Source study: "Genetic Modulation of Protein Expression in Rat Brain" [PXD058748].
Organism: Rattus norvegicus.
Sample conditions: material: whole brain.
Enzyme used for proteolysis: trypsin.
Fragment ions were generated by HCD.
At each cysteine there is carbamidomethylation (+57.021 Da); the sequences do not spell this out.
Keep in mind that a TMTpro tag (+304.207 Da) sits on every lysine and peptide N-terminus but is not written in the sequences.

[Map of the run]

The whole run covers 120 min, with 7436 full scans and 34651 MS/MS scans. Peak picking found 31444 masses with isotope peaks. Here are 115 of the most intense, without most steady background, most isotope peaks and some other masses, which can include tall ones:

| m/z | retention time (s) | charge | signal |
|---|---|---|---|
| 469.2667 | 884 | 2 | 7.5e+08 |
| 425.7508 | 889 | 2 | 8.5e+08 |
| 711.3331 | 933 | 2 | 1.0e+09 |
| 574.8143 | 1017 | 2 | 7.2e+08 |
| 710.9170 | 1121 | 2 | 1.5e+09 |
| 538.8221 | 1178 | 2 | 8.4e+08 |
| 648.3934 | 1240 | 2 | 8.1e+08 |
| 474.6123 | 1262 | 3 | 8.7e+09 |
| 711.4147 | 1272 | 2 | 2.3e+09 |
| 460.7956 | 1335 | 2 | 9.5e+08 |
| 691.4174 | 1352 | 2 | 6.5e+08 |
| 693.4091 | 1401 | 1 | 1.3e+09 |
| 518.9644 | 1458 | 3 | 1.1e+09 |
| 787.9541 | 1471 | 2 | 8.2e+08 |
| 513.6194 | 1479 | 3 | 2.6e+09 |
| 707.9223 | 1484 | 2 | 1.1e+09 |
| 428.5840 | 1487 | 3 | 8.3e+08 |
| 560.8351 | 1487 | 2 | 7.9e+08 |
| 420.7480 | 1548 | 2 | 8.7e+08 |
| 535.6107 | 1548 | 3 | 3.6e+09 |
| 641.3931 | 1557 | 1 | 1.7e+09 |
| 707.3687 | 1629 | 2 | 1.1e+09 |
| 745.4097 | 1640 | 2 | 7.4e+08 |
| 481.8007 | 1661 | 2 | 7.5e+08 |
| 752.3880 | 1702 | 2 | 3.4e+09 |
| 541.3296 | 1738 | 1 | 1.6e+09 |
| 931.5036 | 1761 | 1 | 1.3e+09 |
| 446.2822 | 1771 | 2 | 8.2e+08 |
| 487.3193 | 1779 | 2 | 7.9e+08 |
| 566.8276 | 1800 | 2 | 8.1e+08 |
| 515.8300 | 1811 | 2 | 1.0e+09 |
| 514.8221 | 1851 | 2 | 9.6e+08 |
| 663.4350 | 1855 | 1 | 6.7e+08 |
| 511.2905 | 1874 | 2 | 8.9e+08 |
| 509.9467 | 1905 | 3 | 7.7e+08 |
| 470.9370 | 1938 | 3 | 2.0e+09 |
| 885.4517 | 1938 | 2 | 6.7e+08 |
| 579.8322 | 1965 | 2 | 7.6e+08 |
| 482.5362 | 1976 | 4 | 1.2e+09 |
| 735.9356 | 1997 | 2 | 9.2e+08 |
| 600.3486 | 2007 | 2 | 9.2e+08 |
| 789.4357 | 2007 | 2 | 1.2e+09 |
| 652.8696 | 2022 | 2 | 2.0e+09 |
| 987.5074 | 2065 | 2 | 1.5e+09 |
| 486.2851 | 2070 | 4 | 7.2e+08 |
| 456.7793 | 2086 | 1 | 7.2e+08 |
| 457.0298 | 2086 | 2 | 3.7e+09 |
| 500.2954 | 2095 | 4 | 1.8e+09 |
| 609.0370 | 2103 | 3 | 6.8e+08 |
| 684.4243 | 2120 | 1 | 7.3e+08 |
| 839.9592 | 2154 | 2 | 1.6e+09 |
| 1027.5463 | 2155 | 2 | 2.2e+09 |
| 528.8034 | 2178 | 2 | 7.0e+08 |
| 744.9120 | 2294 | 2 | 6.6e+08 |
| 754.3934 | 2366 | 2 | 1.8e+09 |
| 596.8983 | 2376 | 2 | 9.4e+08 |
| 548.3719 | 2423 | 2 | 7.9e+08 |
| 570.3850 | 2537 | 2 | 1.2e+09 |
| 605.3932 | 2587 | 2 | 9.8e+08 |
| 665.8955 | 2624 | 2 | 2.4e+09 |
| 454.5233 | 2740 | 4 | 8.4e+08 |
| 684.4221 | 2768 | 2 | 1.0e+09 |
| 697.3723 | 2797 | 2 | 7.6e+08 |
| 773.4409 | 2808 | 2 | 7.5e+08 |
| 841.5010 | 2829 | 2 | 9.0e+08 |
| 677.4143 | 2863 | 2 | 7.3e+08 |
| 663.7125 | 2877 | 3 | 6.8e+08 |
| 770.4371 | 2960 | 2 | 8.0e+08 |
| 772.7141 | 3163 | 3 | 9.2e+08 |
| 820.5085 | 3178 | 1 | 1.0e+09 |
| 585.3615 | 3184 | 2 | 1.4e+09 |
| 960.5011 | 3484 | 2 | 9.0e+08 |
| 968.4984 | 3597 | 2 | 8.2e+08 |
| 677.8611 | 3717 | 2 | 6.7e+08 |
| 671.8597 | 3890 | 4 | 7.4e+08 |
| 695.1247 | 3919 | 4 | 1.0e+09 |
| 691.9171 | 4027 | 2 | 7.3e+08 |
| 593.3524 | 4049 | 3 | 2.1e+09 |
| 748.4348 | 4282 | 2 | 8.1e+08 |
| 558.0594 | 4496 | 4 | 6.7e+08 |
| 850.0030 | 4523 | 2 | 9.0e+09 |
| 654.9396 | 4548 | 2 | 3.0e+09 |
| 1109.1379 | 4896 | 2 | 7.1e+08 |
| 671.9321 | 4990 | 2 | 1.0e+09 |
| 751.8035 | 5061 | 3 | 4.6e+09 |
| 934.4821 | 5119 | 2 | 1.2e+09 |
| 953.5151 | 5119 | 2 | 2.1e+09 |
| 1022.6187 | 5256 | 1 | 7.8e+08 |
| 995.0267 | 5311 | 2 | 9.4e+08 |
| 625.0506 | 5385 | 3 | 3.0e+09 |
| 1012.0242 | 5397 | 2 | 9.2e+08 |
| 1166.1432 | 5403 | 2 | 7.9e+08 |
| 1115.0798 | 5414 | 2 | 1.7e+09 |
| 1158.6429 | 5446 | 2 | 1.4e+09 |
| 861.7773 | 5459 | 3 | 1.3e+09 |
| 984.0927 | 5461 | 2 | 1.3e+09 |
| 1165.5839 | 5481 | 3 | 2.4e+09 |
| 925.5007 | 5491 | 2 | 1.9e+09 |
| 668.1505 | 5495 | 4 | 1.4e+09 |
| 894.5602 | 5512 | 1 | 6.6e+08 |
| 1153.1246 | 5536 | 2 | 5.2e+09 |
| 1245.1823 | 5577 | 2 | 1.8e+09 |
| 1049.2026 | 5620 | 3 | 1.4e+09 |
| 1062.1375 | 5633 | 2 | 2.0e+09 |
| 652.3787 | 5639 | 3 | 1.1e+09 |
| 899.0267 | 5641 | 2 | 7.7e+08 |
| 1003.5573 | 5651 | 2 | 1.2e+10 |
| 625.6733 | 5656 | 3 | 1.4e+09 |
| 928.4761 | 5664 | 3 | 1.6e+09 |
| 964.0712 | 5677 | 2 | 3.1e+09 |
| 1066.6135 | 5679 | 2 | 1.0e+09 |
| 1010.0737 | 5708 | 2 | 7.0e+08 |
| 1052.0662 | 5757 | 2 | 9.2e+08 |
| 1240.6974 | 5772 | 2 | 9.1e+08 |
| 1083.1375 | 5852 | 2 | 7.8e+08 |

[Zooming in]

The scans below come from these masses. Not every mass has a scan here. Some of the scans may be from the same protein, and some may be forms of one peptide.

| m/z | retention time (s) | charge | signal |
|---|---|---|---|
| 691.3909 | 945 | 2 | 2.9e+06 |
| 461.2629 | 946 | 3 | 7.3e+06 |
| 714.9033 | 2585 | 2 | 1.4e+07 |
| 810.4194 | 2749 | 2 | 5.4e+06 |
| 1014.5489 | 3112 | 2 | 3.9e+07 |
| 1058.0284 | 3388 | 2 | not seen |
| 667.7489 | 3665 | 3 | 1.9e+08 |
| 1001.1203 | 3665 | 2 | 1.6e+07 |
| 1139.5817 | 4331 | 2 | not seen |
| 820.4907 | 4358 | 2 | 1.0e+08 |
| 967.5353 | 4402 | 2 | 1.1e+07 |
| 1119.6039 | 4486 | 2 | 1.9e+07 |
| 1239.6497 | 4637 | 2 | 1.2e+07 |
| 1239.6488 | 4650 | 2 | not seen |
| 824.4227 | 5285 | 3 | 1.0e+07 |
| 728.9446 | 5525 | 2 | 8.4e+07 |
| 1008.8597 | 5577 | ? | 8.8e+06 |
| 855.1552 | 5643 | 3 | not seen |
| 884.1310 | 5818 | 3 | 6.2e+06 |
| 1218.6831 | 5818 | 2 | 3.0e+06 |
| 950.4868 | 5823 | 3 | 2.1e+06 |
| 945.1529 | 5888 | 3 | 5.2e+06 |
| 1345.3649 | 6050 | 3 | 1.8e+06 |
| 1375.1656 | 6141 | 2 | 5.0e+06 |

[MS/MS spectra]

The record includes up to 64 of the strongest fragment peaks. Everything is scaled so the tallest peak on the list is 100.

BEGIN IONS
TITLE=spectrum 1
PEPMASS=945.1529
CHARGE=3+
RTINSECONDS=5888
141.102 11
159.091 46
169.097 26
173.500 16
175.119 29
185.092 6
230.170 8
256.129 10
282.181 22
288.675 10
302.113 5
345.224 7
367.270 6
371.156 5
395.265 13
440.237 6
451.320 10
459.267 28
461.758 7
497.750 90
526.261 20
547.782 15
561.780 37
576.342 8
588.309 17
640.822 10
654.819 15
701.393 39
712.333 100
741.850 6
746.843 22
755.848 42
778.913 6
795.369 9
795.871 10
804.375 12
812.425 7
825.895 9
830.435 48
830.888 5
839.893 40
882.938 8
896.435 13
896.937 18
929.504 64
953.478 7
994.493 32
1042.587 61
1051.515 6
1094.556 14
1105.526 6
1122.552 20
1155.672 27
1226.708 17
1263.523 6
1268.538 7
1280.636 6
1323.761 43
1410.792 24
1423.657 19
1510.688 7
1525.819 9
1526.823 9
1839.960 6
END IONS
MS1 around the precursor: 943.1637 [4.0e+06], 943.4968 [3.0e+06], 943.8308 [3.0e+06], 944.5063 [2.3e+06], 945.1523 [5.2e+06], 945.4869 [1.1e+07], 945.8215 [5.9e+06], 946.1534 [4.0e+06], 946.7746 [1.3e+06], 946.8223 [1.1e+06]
Fragment assignments:
  141.102 int. PA-CO
  159.091 immonium W
  169.097 int. PA
  175.119 y1
  185.092 int. SP
  256.129 int. SPA
  282.181 int. PAL
  288.675 b2²⁺
  302.113 int. WD
  345.224 y3
  371.156 int. DSPA
  395.265 int. PALL
  440.237 b5²⁺
  459.267 y4
  497.750 b6²⁺
  526.261 b7²⁺
  561.780 b8²⁺
  576.342 b2
  588.309 y5
  654.819 b9²⁺
  701.393 y6
  712.333 b10²⁺
  746.843 b11-H2O²⁺
  755.848 b11²⁺
  795.369 b12-H2O²⁺
  795.871 b12-H2O²⁺ isotope
  804.375 b12²⁺
  812.425 y7-H2O
  830.435 y7
  830.888 b13-H2O²⁺
  839.893 b13²⁺
  896.435 b14²⁺
  896.937 b14²⁺ isotope
  929.504 y8
  994.493 b6
  1042.587 y9
  1051.515 b7
  1094.556 a8
  1105.526 b8-NH3
  1122.552 b8
  1155.672 y10
  1226.708 y11
  1280.636 b21²⁺
  1323.761 y12
  1410.792 y13
  1423.657 b10
  1510.688 b11
  1525.819 y14
  1526.823 y14 isotope
  1839.960 y17
Peptide call: RDTMADGAWDSPALLVELENAVR
Probability: 99%

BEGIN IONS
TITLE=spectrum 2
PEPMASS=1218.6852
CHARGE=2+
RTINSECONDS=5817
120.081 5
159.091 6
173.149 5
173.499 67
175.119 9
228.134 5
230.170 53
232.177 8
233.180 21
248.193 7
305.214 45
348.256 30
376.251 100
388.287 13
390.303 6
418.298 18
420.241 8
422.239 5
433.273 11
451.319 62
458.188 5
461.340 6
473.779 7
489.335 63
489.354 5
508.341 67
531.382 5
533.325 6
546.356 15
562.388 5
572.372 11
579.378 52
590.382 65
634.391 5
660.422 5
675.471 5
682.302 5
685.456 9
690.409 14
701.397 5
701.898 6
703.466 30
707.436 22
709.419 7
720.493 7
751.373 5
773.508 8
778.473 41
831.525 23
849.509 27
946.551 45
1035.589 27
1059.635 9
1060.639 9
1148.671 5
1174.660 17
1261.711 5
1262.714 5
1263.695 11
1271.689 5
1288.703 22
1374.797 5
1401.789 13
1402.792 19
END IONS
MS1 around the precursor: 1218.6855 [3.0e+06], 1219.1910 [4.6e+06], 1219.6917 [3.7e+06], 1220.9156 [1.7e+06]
Fragment assignments:
  159.091 immonium W
  228.134 int. NI
  305.214 whole tag
  348.256 a1
  376.251 b1
  451.319 y1
  458.188 int. DLDN
  461.340 a2
  489.335 b2
  508.341 y2
  562.388 a3
  572.372 b3-H2O
  579.378 y3
  590.382 b3
  675.471 a4
  685.456 b4-H2O
  690.409 y4-NH3
  703.466 b4
  707.436 y4
  778.473 y5
  831.525 b5
  849.509 y6
  946.551 b6
  1035.589 y7
  1059.635 b7
  1060.639 b7 isotope
  1148.671 y8
  1174.660 b8
  1262.714 y9
  1271.689 b9-NH3
  1288.703 b9
  1401.789 b10
  1402.792 b10 isotope
Peptide call: ALTLQDLDNIWAAQAGK
Probability: 99%

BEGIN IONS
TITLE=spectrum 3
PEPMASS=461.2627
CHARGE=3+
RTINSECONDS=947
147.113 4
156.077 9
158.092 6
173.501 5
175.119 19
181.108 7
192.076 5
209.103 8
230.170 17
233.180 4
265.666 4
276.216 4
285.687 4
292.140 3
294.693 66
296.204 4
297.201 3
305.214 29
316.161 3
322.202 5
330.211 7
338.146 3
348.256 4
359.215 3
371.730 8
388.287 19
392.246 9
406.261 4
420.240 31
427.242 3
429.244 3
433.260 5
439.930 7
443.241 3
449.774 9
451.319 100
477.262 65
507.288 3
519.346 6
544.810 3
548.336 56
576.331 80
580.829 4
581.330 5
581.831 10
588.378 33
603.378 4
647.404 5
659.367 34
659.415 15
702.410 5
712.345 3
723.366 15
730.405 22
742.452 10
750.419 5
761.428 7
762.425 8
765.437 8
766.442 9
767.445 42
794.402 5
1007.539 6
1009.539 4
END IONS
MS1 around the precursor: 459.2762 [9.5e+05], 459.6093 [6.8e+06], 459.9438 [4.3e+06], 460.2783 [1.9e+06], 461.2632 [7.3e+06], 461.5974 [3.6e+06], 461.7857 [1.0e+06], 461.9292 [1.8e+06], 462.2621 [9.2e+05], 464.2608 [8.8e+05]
Fragment assignments:
  181.108 int. AH-CO
  209.103 int. AH
  294.693 y2²⁺
  305.214 whole tag
  330.211 y3²⁺
  392.246 a1
  420.240 b1
  439.930 parent-CH4SO³⁺
  451.319 y1
  477.262 b2
  548.336 a3
  576.331 b3
  588.378 y2
  659.367 b4-CH4SO
  659.415 y3
  723.366 b4
  730.405 b5-CH4SO
  742.452 y4-CH4SO
  794.402 b5
Peptide call: DGVM[Oxidation]AHK
Probability: 99%

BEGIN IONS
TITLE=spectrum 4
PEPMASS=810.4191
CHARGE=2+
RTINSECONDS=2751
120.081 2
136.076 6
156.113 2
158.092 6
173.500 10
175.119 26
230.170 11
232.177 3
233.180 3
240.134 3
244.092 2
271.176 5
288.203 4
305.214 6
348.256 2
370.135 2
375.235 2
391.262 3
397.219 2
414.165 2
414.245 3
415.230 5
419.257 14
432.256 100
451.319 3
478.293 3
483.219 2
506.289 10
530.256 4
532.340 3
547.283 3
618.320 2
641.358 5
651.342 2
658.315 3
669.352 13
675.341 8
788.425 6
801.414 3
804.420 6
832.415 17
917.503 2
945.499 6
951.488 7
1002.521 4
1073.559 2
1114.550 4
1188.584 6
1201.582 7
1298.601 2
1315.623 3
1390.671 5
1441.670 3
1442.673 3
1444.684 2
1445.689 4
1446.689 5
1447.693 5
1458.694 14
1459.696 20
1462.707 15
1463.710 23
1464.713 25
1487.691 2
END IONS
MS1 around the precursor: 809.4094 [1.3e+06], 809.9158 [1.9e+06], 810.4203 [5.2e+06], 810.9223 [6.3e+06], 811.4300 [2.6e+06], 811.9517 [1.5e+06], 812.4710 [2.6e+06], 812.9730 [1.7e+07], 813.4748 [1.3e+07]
Fragment assignments:
  136.076 immonium Y
  158.092 y1-NH3
  175.119 y1
  244.092 int. GAD
  271.176 y2-NH3
  288.203 y2
  305.214 whole tag
  375.235 y3
  391.262 a1
  414.165 int. SYY
  414.245 y4-H2O
  415.230 y4-NH3
  419.257 b1
  432.256 y4
  478.293 a2
  506.289 b2
  530.256 y5-NH3
  547.283 y5
  618.320 y6
  641.358 a3
  651.342 b3-H2O
  658.315 y7-NH3
  669.352 b3
  675.341 y7
  788.425 y8
  801.414 parent-H2O²⁺
  804.420 a4
  832.415 b4
  917.503 a5
  945.499 b5
  951.488 y9
  1002.521 b6
  1073.559 b7
  1114.550 y10
  1188.584 b8
  1201.582 y11
Peptide call: NSYYIGADGSLR
Probability: 99%

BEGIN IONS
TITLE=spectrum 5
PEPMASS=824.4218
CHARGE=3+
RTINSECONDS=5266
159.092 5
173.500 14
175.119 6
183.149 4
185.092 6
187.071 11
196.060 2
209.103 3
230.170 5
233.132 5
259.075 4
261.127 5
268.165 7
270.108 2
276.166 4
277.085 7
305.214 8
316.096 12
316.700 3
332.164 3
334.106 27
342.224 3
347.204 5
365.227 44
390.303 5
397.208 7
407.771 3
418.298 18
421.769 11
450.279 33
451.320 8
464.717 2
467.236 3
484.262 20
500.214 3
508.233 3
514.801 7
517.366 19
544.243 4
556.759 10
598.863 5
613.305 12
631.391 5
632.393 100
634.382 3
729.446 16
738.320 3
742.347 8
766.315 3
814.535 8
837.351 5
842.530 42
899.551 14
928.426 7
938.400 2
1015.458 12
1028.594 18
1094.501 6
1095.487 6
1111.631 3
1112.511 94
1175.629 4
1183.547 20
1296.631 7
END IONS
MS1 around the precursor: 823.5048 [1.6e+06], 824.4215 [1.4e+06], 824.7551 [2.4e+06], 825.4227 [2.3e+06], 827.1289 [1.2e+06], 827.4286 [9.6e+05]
Fragment assignments:
  159.092 immonium W
  175.119 y1
  185.092 int. PS
  187.071 int. GE
  209.103 int. HA
  233.132 int. M[Oxidation]L-CO
  259.075 int. EM[Oxidation]-H2O
  261.127 int. M[Oxidation]L
  268.165 int. PLG
  276.166 y2
  277.085 int. EM[Oxidation]
  305.214 whole tag
  316.096 int. GEM[Oxidation]-H2O
  332.164 int. M[Oxidation]LA
  334.106 int. GEM[Oxidation]
  347.204 y3
  390.303 a1
  397.208 int. PLGE
  418.298 b1
  464.717 y7²⁺
  467.236 y4-NH3
  484.262 y4
  500.214 int. PSWE
  508.233 y8²⁺
  517.366 b2
  544.243 int. PLGEM[Oxidation]
  556.759 y9²⁺
  613.305 y5
  632.393 b3
  729.446 b4
  742.347 y6
  766.315 int. PSWEEH
  814.535 a5
  842.530 b5
  899.551 b6
  928.426 y7
  1015.458 y8
  1028.594 b7
  1094.501 y9-H2O
  1095.487 y9-NH3
  1111.631 b8-CH4SO
  1112.511 y9
  1175.629 b8
  1183.547 y10
  1296.631 y11
Peptide call: LVDPLGEM[Oxidation]LAPSWEEHATR
Probability: 99%

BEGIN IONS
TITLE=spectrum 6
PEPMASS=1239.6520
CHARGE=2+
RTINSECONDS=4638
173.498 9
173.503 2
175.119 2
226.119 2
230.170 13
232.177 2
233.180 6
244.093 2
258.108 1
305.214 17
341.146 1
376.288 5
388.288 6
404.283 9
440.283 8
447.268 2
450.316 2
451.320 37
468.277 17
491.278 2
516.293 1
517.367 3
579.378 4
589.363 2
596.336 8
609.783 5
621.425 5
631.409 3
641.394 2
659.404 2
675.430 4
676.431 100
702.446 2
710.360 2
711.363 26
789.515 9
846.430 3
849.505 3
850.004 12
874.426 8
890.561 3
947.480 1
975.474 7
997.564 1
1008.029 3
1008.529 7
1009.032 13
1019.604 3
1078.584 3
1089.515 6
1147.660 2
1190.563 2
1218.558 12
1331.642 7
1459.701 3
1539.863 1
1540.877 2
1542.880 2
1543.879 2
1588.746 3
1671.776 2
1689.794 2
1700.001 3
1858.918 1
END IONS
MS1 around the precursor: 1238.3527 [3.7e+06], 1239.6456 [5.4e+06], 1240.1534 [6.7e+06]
Fragment assignments:
  226.119 int. PQ
  244.093 int. QD
  258.108 int. QE
  305.214 whole tag
  440.283 a1
  451.320 y1
  468.277 b1
  579.378 y2
  596.336 b2
  659.404 y3-NH3
  676.431 y3
  711.363 b3
  789.515 y4
  846.430 a4
  874.426 b4
  890.561 y5
  947.480 a5
  975.474 b5
  1019.604 y6
  1089.515 b6
  1147.660 y7
  1190.563 a7
  1218.558 b7
  1331.642 b8
  1459.701 b9
  1588.746 b10
  1671.776 b11-H2O
  1689.794 b11
Peptide call: YQDYTNELQETLPQK
Probability: 99%

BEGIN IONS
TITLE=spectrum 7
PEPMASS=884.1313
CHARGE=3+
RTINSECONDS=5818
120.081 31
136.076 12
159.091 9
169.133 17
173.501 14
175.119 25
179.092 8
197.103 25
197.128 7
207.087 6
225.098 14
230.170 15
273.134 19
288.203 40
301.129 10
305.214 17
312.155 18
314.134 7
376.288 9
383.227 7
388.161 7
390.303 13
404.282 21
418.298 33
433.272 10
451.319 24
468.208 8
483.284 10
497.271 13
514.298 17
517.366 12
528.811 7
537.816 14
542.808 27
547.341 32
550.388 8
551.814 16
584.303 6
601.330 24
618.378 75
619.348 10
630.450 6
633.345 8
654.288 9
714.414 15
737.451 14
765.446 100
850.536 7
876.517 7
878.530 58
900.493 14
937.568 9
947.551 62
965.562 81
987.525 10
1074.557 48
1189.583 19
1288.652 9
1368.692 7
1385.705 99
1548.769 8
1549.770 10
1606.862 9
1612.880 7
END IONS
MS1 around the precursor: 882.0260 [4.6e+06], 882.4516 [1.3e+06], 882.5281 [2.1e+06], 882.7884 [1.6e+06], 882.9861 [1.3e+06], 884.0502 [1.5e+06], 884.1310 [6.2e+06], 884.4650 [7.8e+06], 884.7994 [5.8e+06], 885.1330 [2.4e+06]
Fragment assignments:
  120.081 immonium F
  136.076 immonium Y
  159.091 immonium W
  169.133 int. PV-CO
  175.119 y1
  197.103 int. SH-CO
  197.128 int. PV
  207.087 int. SH-H2O
  225.098 int. SH
  273.134 int. HY-CO
  288.203 y2
  301.129 int. HY
  305.214 whole tag
  312.155 int. PVD
  314.134 int. SPE
  388.161 int. SHY
  390.303 a1
  418.298 b1
  497.271 y4-NH3
  514.298 y4
  542.808 b7-H2O²⁺
  547.341 b2
  551.814 b7²⁺
  584.303 y5-NH3
  601.330 y5
  618.378 b3
  633.345 b8²⁺
  714.414 y6
  737.451 a4
  765.446 b4
  850.536 a5
  878.530 b5
  900.493 y7
  937.568 a6
  947.551 b6-H2O
  965.562 b6
  987.525 y8
  1074.557 y9
  1189.583 y10
  1288.652 y11
  1385.705 y12
  1548.769 y13
  1549.770 y13 isotope
Peptide call: IEAFLSHYPVDSSWISPELR
Probability: 99%

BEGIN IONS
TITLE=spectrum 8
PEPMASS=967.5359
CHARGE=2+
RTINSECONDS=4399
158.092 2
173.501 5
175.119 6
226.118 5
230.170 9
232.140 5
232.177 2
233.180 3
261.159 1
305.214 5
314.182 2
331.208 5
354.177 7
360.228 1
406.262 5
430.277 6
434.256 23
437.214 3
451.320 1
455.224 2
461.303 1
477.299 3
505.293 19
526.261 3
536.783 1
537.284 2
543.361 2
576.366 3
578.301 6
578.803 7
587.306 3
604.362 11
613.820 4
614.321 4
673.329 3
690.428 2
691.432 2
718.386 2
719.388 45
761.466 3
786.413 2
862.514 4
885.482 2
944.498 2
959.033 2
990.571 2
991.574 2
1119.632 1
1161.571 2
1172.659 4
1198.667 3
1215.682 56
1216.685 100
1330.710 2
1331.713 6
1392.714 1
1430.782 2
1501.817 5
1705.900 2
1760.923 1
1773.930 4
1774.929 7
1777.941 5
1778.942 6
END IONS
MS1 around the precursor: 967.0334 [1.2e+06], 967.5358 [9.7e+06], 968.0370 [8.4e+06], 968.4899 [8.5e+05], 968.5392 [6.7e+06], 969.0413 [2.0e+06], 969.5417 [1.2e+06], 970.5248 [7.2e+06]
Fragment assignments:
  158.092 y1-NH3
  175.119 y1
  226.118 int. PQ
  232.140 y2
  261.159 int. FI
  305.214 whole tag
  314.182 y3-NH3
  331.208 y3
  354.177 int. PQQ
  360.228 int. FIV
  406.262 a1
  430.277 y4
  434.256 b1
  455.224 int. PQQT
  477.299 a2
  505.293 b2
  526.261 int. PQQTA
  543.361 y5
  576.366 a3
  604.362 b3
  673.329 int. PQQTAF
  690.428 y6
  719.388 b4
  761.466 y7
  862.514 y8
  944.498 b6
  990.571 y9
  991.574 y9 isotope
  1198.667 y11-NH3
  1215.682 y11
  1330.710 y12
Peptide call: EAVDPQQTAFIVVGR
Probability: 99%

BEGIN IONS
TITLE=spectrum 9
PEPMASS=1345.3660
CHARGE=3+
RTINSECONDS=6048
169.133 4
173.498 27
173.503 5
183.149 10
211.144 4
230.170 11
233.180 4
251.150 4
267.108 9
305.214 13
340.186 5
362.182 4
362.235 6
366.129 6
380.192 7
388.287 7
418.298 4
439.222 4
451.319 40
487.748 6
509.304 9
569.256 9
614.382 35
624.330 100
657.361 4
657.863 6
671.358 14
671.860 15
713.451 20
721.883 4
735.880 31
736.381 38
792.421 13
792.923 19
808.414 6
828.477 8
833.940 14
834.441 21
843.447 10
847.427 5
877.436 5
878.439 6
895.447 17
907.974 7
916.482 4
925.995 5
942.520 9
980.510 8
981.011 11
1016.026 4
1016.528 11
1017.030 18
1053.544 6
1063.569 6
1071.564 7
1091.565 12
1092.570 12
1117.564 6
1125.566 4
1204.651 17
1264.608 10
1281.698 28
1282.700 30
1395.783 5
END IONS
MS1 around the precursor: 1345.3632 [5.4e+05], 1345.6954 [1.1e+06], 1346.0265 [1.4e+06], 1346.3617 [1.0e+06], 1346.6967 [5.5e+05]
Fragment assignments:
  183.149 int. LP-CO
  211.144 int. LP
  251.150 int. LH
  267.108 int. HE
  305.214 whole tag
  340.186 int. PIE
  362.182 int. LHE-H2O
  362.235 b1
  366.129 int. SYD
  380.192 int. LHE
  451.319 y1
  509.304 b2
  569.256 int. PIEND
  614.382 y2
  624.330 b3
  671.358 b10²⁺
  671.860 b10²⁺ isotope
  713.451 y3
  735.880 b11²⁺
  736.381 b11²⁺ isotope
  792.421 b12²⁺
  792.923 b12²⁺ isotope
  808.414 b5
  828.477 y4
  833.940 b13-H2O²⁺
  834.441 b13-H2O²⁺ isotope
  877.436 b6-H2O
  895.447 b6
  916.482 b14²⁺
  942.520 y5
  980.510 b15²⁺
  981.011 b15²⁺ isotope
  1016.026 b16²⁺
  1053.544 y6-H2O
  1063.569 a8
  1071.564 y6
  1091.565 b8
  1092.570 b8 isotope
  1204.651 b9
  1281.698 y8
  1282.700 y8 isotope
Peptide call: GFDPSSPVLHELTFQAMSYDLLPIENDVYK
Probability: 99%

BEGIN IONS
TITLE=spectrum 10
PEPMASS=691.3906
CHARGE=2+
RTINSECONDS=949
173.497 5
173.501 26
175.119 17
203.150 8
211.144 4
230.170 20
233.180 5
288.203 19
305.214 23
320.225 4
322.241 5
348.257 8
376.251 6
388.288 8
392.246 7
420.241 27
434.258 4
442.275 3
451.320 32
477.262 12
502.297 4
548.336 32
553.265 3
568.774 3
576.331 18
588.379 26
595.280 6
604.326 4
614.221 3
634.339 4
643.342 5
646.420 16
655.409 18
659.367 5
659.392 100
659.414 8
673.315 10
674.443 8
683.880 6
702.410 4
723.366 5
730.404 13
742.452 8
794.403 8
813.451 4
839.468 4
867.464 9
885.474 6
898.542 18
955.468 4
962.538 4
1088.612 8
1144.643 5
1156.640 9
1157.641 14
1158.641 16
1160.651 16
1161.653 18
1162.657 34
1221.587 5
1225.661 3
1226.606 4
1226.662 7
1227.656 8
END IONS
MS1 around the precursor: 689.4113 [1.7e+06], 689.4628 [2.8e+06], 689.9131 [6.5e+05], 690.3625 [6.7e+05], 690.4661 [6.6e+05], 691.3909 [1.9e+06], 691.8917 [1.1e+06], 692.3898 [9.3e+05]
The same neutral mass as scan 3, at another charge and at about the same time. The peaks in common include that scan's b1, b2, b3, b4, b5, y1, y2 and y3.
Fragment assignments:
  305.214 whole tag
  392.246 a1
  420.241 b1
  451.320 y1
  477.262 b2
  548.336 a3
  576.331 b3
  588.379 y2
  659.367 b4-CH4SO
  659.392 parent-CH4SO²⁺
  659.414 y3
  723.366 b4
  730.404 b5-CH4SO
  742.452 y4-CH4SO
  794.403 b5
  867.464 b6-CH4SO
  898.542 y6-CH4SO
  962.538 y6
Peptide call: DGVM[Oxidation]AHK
Probability: 99%

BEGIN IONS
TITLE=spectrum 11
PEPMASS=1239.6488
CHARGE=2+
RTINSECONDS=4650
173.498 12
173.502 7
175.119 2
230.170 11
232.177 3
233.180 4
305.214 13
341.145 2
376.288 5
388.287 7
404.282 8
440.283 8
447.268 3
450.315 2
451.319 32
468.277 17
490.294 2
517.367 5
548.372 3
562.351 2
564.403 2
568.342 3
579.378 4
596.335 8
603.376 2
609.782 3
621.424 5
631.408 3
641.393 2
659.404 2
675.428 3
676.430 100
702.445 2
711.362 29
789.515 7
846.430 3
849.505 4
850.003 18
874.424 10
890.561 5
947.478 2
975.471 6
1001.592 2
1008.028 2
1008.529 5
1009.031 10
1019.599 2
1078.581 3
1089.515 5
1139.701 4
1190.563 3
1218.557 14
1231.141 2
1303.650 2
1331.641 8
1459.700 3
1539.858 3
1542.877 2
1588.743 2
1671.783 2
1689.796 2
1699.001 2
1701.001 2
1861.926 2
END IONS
Same precursor as scan 6 and at about the same time. Recurring here: that scan's b10, b11, y1, y2, y3, y4, y5 and y6.
Fragment assignments:
  305.214 whole tag
  440.283 a1
  451.319 y1
  468.277 b1
  562.351 y2-NH3
  568.342 a2
  579.378 y2
  596.335 b2
  659.404 y3-NH3
  676.430 y3
  711.362 b3
  789.515 y4
  846.430 a4
  874.424 b4
  890.561 y5
  947.478 a5
  975.471 b5
  1001.592 y6-H2O
  1019.599 y6
  1089.515 b6
  1190.563 a7
  1218.557 b7
  1231.141 parent-NH3²⁺
  1303.650 a8
  1331.641 b8
  1459.700 b9
  1588.743 b10
  1671.783 b11-H2O
  1689.796 b11
Peptide call: YQDYTNELQETLPQK
Probability: 99%

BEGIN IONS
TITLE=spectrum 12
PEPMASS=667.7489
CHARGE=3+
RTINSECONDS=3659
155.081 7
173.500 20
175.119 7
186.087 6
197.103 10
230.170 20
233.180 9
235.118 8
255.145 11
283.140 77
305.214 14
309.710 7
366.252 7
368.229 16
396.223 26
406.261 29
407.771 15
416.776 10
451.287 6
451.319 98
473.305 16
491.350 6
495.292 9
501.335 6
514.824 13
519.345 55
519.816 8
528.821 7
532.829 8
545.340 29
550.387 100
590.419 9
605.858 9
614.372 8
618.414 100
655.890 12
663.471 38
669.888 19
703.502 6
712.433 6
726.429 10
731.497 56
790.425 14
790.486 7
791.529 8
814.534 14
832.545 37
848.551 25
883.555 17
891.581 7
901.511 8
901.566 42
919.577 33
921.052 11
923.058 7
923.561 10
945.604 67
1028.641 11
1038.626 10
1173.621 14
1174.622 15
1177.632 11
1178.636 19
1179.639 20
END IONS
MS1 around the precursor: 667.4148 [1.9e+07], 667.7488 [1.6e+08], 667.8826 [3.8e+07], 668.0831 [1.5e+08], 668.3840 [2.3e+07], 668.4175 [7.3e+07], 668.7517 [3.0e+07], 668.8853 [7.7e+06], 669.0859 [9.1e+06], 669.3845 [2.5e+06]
Fragment assignments:
  155.081 int. PG
  186.087 int. GQ
  235.118 int. HP
  283.140 int. PGQ
  305.214 whole tag
  396.223 int. PGQI
  406.261 b1
  451.319 y1
  473.305 y6²⁺
  491.350 a2
  495.292 int. PGQIV
  501.335 b2-H2O
  519.345 b2
  519.816 b7-H2O²⁺
  528.821 b7²⁺
  550.387 y2
  590.419 a3
  605.858 b9²⁺
  618.414 b3
  663.471 y3
  669.888 b10²⁺
  703.502 a4
  726.429 b11²⁺
  731.497 b4
  791.529 y4
  814.534 b5-H2O
  832.545 b5
  848.551 y5
  891.581 a6
  901.566 b6-H2O
  919.577 b6
  945.604 y6
  1038.626 b7-H2O
Peptide call: TIVITSHPGQIVK
Probability: 99%

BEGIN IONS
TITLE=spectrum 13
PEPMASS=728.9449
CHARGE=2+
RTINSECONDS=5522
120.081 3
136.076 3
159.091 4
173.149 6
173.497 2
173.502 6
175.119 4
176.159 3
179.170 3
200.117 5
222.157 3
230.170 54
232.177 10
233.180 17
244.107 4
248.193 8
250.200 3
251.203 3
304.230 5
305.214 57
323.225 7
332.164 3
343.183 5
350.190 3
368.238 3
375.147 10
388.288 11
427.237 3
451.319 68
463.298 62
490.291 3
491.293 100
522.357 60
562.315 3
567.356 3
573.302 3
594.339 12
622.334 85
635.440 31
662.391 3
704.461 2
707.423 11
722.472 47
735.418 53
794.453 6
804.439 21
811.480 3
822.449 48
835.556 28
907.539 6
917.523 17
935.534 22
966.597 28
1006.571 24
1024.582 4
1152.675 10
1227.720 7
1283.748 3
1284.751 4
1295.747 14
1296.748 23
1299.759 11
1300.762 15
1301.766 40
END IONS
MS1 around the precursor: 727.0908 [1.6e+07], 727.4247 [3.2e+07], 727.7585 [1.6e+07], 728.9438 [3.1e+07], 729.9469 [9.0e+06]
Fragment assignments:
  159.091 immonium W
  305.214 whole tag
  332.164 int. MLS
  451.319 y1
  463.298 a1
  491.293 b1
  522.357 y2
  594.339 a2
  622.334 b2
  635.440 y3
  704.461 y4-H2O
  707.423 a3
  722.472 y4
  735.418 b3
  794.453 a4
  804.439 b4-H2O
  822.449 b4
  835.556 y5
  907.539 a5
  917.523 b5-H2O
  935.534 b5
  966.597 y6
  1006.571 b6
Peptide call: WMLSLAK
Probability: 99%

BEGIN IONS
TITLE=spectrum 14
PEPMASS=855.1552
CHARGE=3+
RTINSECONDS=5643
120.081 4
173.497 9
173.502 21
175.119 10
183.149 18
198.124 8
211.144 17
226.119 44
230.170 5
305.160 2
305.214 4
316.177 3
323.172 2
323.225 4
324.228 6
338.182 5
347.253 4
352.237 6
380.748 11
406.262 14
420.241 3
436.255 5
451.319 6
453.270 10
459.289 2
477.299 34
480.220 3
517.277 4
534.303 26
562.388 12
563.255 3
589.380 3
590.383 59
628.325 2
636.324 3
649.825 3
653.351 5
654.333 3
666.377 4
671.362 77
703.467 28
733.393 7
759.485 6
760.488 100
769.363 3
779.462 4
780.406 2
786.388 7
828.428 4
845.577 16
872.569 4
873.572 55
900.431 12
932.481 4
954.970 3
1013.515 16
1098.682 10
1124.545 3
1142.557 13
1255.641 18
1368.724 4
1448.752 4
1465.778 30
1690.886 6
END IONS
Fragment assignments:
  175.119 y1
  183.149 int. LP-CO
  198.124 int. PQ-CO
  211.144 int. LP
  226.119 int. PQ
  305.214 whole tag
  323.172 int. PQP
  324.228 int. PLL
  338.182 y2
  406.262 b1
  436.255 int. LPQP
  453.270 int. PLLE
  459.289 b2-H2O
  477.299 b2
  480.220 int. INDH
  517.277 y4-NH3
  534.303 y4
  562.388 a3
  590.383 b3
  628.325 y10²⁺
  654.333 y5-NH3
  671.362 y5
  703.467 b4
  733.393 y12²⁺
  760.488 b5
  769.363 y6-NH3
  786.388 y6
  845.577 a6
  873.572 b6
  900.431 y7
  1013.515 y8
  1098.682 b8
  1124.545 y9-H2O
  1142.557 y9
  1255.641 y10
  1368.724 y11
  1448.752 y12-NH3
  1465.778 y12
  1690.886 y14
Peptide call: TAILGLPQPLLEINDHPVYR
Probability: 99%

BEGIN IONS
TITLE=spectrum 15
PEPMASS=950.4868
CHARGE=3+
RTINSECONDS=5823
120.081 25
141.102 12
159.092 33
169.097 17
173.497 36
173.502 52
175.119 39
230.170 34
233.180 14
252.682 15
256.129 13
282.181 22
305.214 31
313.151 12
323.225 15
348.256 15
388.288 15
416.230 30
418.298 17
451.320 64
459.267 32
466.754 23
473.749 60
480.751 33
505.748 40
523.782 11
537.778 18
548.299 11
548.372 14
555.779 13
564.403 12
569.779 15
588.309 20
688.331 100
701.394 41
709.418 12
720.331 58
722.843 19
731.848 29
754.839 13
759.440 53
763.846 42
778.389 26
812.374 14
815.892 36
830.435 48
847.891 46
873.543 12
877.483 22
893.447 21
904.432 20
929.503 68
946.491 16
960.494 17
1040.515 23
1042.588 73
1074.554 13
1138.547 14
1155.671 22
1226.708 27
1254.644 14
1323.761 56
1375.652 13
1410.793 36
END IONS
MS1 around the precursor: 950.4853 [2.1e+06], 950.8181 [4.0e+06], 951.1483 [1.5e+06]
Against scan 1, the neutral mass is about 16.00 Da heavier. Shared peaks include that scan's y6, y7, y8, y9, y10, y11, y12 and y13. Moved by the same mass, divided by the ion's charge: that scan's b6²⁺ to 505.748, b8 to 1138.547, b8²⁺ to 569.779, b10²⁺ to 720.331, b11²⁺ to 763.846.
Fragment assignments:
  141.102 int. PA-CO
  159.092 immonium W
  169.097 int. PA
  175.119 y1
  256.129 int. SPA
  282.181 int. PAL
  305.214 whole tag
  459.267 y4
  505.748 b6²⁺
  569.779 b8²⁺
  588.309 y5
  701.394 y6
  720.331 b10²⁺
  754.839 b11-H2O²⁺
  763.846 b11²⁺
  812.374 b12²⁺
  830.435 y7
  847.891 b13²⁺
  904.432 b14²⁺
  929.503 y8
  946.491 b6-CH4SO
  1042.588 y9
  1074.554 b8-CH4SO
  1138.547 b8
  1155.671 y10
  1226.708 y11
  1323.761 y12
  1375.652 b10-CH4SO
  1410.793 y13
Peptide call: RDTM[Oxidation]ADGAWDSPALLVELENAVR
Probability: 99%

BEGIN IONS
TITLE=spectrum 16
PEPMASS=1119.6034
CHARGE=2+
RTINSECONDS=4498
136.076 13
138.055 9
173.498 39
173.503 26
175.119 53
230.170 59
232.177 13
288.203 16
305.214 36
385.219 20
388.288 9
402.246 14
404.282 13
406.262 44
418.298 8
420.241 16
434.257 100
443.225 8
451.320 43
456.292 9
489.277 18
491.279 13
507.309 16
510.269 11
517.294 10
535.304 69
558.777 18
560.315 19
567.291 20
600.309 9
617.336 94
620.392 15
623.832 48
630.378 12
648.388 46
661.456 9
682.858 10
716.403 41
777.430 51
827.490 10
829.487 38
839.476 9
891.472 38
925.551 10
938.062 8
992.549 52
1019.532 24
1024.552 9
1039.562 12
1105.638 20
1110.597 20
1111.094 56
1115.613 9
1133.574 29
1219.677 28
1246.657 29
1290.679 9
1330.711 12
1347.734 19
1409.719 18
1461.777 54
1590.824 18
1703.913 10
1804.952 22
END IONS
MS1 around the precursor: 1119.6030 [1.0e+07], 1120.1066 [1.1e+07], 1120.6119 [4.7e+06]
Fragment assignments:
  136.076 immonium Y
  175.119 y1
  288.203 y2
  305.214 whole tag
  385.219 y3-NH3
  402.246 y3
  406.262 a1
  434.257 b1
  489.277 y4
  507.309 a2
  517.294 b2-H2O
  535.304 b2
  560.315 y5
  600.309 y6-NH3
  617.336 y6
  620.392 a3
  630.378 b3-H2O
  648.388 b3
  716.403 y7
  777.430 b4
  829.487 y8
  891.472 b5
  992.549 y9
  1019.532 b6
  1105.638 y10
  1110.597 parent-H2O²⁺
  1111.094 parent-NH3²⁺
  1133.574 b7
  1219.677 y11
  1246.657 b8
  1330.711 y12-NH3
  1347.734 y12
  1409.719 b9
  1461.777 y13
  1590.824 y14
  1703.913 y15
  1804.952 y16
Peptide call: ETLENQNLYLVGASNIR
Probability: 99%

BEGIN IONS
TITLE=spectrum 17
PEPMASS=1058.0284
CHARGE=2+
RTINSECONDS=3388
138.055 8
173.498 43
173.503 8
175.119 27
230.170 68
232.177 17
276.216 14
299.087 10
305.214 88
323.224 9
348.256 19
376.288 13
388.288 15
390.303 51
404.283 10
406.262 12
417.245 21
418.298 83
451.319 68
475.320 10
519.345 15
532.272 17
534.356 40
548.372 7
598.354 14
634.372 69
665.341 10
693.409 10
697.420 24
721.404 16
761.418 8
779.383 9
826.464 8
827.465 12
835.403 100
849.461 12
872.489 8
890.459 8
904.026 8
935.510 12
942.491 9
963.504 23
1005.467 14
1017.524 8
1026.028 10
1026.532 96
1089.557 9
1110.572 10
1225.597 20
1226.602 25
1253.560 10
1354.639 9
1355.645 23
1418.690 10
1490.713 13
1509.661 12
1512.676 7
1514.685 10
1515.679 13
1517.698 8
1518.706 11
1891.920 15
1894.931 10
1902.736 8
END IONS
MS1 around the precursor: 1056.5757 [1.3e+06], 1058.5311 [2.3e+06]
Fragment assignments:
  305.214 whole tag
  390.303 a1
  418.298 b1
  451.319 y1
  519.345 b2
  534.356 y2-CH4SO
  598.354 y2
  634.372 b3
  693.409 a4
  697.420 y3-CH4SO
  721.404 b4
  761.418 y3
  826.464 y4-CH4SO
  849.461 b5
  890.459 y4
  935.510 a6
  963.504 b6
  1026.028 parent-CH4SO²⁺
  1110.572 b7
  1225.597 b8
  1226.602 b8 isotope
  1354.639 b9
  1517.698 b10
  1518.706 b10 isotope
Peptide call: LTDSQNFDEYM[Oxidation]K
Probability: 99%

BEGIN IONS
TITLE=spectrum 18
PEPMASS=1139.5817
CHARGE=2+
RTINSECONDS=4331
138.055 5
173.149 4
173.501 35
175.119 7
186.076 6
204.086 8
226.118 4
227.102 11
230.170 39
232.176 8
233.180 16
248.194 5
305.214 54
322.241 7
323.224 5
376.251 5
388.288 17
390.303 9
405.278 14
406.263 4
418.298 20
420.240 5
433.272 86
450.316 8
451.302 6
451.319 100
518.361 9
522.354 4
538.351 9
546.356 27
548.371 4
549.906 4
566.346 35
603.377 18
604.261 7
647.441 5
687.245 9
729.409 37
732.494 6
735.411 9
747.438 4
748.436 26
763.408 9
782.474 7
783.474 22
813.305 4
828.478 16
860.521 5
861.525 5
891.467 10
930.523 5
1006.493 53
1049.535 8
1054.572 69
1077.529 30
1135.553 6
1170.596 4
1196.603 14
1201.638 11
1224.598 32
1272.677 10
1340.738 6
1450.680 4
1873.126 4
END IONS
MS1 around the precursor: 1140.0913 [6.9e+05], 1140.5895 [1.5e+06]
Fragment assignments:
  227.102 int. PE
  305.214 whole tag
  405.278 a1
  433.272 b1
  451.319 y1
  518.361 a2
  546.356 b2
  566.346 y2
  603.377 b3
  604.261 int. PEVYD
  729.409 y3
  735.411 a4
  763.408 b4
  828.478 y4
  891.467 b5
  1006.493 b6
  1049.535 a7
  1054.572 y6
  1077.529 b7
  1196.603 a8
  1201.638 y7
  1224.598 b8
  1272.677 y8
  1450.680 b10
Peptide call: QLGCQDAFPEVYDK
Probability: 99%

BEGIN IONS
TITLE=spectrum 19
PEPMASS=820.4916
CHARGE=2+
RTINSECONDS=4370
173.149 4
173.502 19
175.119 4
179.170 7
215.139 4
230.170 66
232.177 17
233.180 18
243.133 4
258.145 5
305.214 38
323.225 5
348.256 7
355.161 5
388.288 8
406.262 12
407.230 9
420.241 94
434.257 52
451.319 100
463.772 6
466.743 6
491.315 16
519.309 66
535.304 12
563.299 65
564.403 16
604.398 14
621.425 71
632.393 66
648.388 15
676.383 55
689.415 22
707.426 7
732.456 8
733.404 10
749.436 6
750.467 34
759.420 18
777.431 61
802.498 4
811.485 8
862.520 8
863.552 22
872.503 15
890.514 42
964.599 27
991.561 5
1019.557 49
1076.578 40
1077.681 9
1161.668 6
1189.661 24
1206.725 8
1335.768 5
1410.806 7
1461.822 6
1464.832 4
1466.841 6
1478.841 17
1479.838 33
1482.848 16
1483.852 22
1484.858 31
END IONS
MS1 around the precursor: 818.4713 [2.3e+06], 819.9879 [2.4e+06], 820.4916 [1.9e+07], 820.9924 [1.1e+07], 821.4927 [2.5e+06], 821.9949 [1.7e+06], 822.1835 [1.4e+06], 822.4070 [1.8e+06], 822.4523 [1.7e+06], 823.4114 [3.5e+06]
Fragment assignments:
  215.139 int. LT
  243.133 int. EL
  305.214 whole tag
  406.262 a1
  434.257 b1
  451.319 y1
  535.304 a2
  563.299 b2
  564.403 y2
  604.398 y3-NH3
  621.425 y3
  648.388 a3
  676.383 b3
  732.456 y4-H2O
  749.436 a4
  750.467 y4
  759.420 b4-H2O
  777.431 b4
  811.485 parent-H2O²⁺
  862.520 a5
  863.552 y5
  872.503 b5-H2O
  890.514 b5
  964.599 y6
  991.561 a6
  1019.557 b6
  1076.578 b7
  1077.681 y7
  1161.668 a8
  1189.661 b8
  1206.725 y8
Peptide call: EELTLEGIK
Probability: 99%

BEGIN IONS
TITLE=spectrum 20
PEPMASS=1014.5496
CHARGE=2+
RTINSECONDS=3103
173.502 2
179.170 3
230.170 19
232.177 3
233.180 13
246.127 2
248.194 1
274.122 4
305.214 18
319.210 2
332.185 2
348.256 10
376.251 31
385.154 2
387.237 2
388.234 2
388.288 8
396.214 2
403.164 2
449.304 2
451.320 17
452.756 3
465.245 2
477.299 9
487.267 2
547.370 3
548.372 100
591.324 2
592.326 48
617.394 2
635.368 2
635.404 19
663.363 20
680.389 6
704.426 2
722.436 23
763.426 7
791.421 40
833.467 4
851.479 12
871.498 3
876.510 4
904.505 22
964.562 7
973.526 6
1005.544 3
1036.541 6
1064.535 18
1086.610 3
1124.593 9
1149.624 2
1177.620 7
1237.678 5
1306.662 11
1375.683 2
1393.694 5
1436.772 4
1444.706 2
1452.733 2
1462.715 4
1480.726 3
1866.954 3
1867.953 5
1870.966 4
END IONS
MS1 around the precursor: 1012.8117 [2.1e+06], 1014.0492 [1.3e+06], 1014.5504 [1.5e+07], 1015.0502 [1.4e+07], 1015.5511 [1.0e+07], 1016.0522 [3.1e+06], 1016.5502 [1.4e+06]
Fragment assignments:
  246.127 int. LC-CO
  274.122 int. LC
  305.214 whole tag
  348.256 a1
  376.251 b1
  385.154 int. CLE-H2O
  403.164 int. CLE
  449.304 a2
  451.320 y1
  477.299 b2
  548.372 y2
  592.326 b3
  617.394 y3-H2O
  635.368 a4
  635.404 y3
  663.363 b4
  704.426 y4-H2O
  722.436 y4
  763.426 a5
  791.421 b5
  833.467 y5-H2O
  851.479 y5
  876.510 a6
  904.505 b6
  964.562 y6
  1005.544 parent-H2O²⁺
  1036.541 a7
  1064.535 b7
  1124.593 y7
  1149.624 a8
  1177.620 b8
  1237.678 y8
  1306.662 b9
  1375.683 b10-H2O
  1393.694 b10
  1436.772 y10
  1452.733 a11
  1462.715 b11-H2O
  1480.726 b11
Peptide call: ATDAQLCLESSPK
Probability: 99%

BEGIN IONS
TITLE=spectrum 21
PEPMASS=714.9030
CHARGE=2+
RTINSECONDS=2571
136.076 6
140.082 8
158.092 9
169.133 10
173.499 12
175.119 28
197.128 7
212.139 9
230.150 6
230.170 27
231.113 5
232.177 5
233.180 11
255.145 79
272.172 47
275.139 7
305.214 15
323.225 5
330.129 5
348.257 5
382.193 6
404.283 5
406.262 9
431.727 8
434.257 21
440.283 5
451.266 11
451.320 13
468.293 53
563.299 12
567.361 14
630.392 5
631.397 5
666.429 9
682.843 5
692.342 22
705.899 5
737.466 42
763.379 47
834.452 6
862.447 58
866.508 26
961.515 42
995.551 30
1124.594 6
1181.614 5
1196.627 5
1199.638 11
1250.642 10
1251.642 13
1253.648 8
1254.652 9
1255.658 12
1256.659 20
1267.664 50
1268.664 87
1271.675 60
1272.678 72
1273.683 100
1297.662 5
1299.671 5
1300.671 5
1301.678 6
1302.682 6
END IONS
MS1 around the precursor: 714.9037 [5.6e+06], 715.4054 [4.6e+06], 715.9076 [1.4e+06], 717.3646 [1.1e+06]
Fragment assignments:
  158.092 y1-NH3
  169.133 int. VP-CO
  175.119 y1
  197.128 int. VP
  255.145 y2-NH3
  272.172 y2
  305.214 whole tag
  330.129 int. EEA
  406.262 a1
  434.257 b1
  451.266 y4-NH3
  468.293 y4
  563.299 b2
  567.361 y5
  666.429 y6
  692.342 b3
  705.899 parent-H2O²⁺
  737.466 y7
  763.379 b4
  834.452 a5
  862.447 b5
  866.508 y8
  961.515 b6
  995.551 y9
Peptide call: EEEAVVPVPR
Probability: 99%

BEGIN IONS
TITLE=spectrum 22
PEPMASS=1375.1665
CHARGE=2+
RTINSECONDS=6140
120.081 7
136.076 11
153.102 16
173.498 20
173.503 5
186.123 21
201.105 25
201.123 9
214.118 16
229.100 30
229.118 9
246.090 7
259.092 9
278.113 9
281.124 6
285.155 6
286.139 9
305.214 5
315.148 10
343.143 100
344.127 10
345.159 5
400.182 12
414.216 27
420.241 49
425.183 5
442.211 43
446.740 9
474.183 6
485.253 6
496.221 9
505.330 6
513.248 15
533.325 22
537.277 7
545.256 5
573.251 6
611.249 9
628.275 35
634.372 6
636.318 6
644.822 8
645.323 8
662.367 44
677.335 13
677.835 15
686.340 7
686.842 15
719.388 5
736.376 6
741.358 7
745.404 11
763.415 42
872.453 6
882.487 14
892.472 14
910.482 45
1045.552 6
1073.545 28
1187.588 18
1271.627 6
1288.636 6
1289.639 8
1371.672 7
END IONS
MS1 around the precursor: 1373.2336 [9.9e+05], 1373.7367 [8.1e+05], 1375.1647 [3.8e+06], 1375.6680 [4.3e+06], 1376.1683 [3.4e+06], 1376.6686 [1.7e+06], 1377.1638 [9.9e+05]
Fragment assignments:
  120.081 immonium F
  136.076 immonium Y
  285.155 int. NVA
  286.139 int. VAD
  305.214 whole tag
  343.143 int. PMN
  345.159 int. MNV
  400.182 int. NVAD
  420.241 b1
  425.183 int. FYN
  442.211 int. PMNV
  474.183 int. MPMN
  505.330 a2
  513.248 int. PMNVA
  533.325 b2
  628.275 int. PMNVAD
  634.372 a3
  662.367 b3
  745.404 b4-H2O
  763.415 b4
  872.453 y8
  882.487 a5
  892.472 b5-H2O
  910.482 b5
  1045.552 a6
  1073.545 b6
  1187.588 b7
  1288.636 b8
  1289.639 b8 isotope
  1371.672 b9-H2O
Peptide call: DIETFYNTTVEEMPMNVADLI
Probability: 90%

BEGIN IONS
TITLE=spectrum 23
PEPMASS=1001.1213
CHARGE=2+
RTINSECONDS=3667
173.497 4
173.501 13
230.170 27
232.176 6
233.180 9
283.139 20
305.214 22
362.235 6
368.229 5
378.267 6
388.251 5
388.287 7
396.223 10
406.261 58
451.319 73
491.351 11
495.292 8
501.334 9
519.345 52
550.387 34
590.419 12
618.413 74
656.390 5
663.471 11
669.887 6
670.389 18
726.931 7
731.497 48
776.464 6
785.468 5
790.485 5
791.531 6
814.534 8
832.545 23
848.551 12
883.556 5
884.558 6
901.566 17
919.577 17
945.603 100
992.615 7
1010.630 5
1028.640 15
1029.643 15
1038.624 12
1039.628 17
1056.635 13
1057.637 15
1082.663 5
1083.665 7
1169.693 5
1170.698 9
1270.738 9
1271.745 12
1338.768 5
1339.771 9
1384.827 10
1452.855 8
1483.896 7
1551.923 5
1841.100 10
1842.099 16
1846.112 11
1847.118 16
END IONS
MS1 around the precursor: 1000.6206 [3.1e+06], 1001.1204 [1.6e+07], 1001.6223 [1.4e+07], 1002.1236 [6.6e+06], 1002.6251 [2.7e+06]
The same neutral mass as scan 12, at another charge and at about the same time. The peaks in common include that scan's b6, b10²⁺, y1, y2, y3, y4, y5 and y6.
Fragment assignments:
  283.139 int. PGQ
  305.214 whole tag
  378.267 a1
  396.223 int. PGQI
  406.261 b1
  451.319 y1
  491.351 a2
  495.292 int. PGQIV
  501.334 b2-H2O
  519.345 b2
  550.387 y2
  590.419 a3
  618.413 b3
  663.471 y3
  669.887 b10²⁺
  731.497 b4
  791.531 y4
  814.534 b5-H2O
  832.545 b5
  848.551 y5
  901.566 b6-H2O
  919.577 b6
  945.603 y6
  992.615 parent-NH3²⁺
  1028.640 a7
  1029.643 a7 isotope
  1038.624 b7-H2O
  1056.635 b7
  1057.637 b7 isotope
  1082.663 y7
  1169.693 y8
  1270.738 y9
  1271.745 y9 isotope
  1338.768 b10
  1339.771 b10 isotope
Peptide call: TIVITSHPGQIVK
Probability: 99%

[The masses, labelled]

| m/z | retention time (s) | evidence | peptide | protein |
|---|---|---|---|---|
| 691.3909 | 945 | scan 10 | DGVM[Oxidation]AHK | Usp9x |
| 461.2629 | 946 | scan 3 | DGVM[Oxidation]AHK | Usp9x |
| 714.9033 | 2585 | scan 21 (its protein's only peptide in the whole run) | EEEAVVPVPR | Nup214 (rests on one peptide) |
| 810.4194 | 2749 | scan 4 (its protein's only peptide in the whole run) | NSYYIGADGSLR | Tenm4 (rests on one peptide) |
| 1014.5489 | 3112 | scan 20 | ATDAQLCLESSPK | Nbea |
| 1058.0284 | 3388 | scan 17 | LTDSQNFDEYM[Oxidation]K | Fabp7 |
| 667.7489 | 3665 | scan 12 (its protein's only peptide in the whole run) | TIVITSHPGQIVK | Dnaja1 (rests on one peptide) |
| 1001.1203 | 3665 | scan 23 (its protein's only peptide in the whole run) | TIVITSHPGQIVK | Dnaja1 (rests on one peptide) |
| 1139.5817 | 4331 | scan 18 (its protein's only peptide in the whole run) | QLGCQDAFPEVYDK | Dhcr24 (rests on one peptide) |
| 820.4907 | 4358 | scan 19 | EELTLEGIK | Eif4a2 |
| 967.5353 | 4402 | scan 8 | EAVDPQQTAFIVVGR | Pgm3 |
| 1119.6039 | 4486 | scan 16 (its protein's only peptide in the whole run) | ETLENQNLYLVGASNIR | Ano10 (rests on one peptide) |
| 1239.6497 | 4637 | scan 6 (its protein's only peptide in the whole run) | YQDYTNELQETLPQK | Tbk1 (rests on one peptide) |
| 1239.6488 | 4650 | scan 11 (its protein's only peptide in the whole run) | YQDYTNELQETLPQK | Tbk1 (rests on one peptide) |
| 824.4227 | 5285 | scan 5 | LVDPLGEM[Oxidation]LAPSWEEHATR | Pgm3 |
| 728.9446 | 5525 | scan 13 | WMLSLAK | Cnp |
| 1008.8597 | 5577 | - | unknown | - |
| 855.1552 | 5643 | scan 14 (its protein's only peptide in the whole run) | TAILGLPQPLLEINDHPVYR | Xpo5 (rests on one peptide) |
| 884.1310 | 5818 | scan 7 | IEAFLSHYPVDSSWISPELR | Dhx30 |
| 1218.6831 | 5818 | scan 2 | ALTLQDLDNIWAAQAGK | Usp9x |
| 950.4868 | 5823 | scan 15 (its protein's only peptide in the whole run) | RDTM[Oxidation]ADGAWDSPALLVELENAVR | Nptxr (rests on one peptide) |
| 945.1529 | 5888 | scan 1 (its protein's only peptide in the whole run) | RDTMADGAWDSPALLVELENAVR | Nptxr (rests on one peptide) |
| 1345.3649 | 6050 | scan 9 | GFDPSSPVLHELTFQAMSYDLLPIENDVYK | Stxbp1 |
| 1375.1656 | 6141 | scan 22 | DIETFYNTTVEEMPMNVADLI | Eif4a2 |

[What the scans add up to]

- Scans 2, 3 and 10: 2 peptides of ubiquitinyl hydrolase 1 (Usp9x, A0A0G2K2C7). These scans cover residues 425-441 and 500-506 of its 2559 residues.
- Scans 5 and 8: 2 peptides of Phosphoacetylglucosamine mutase (Pgm3, A6I1U8). These scans cover residues 75-93 and 113-127 of its 552 residues.
- Scans 19 and 22: 2 peptides of Eukaryotic initiation factor 4A-II (Eif4a2, Q5RKI1). These scans cover residues 240-248 and 387-407 of its 407 residues.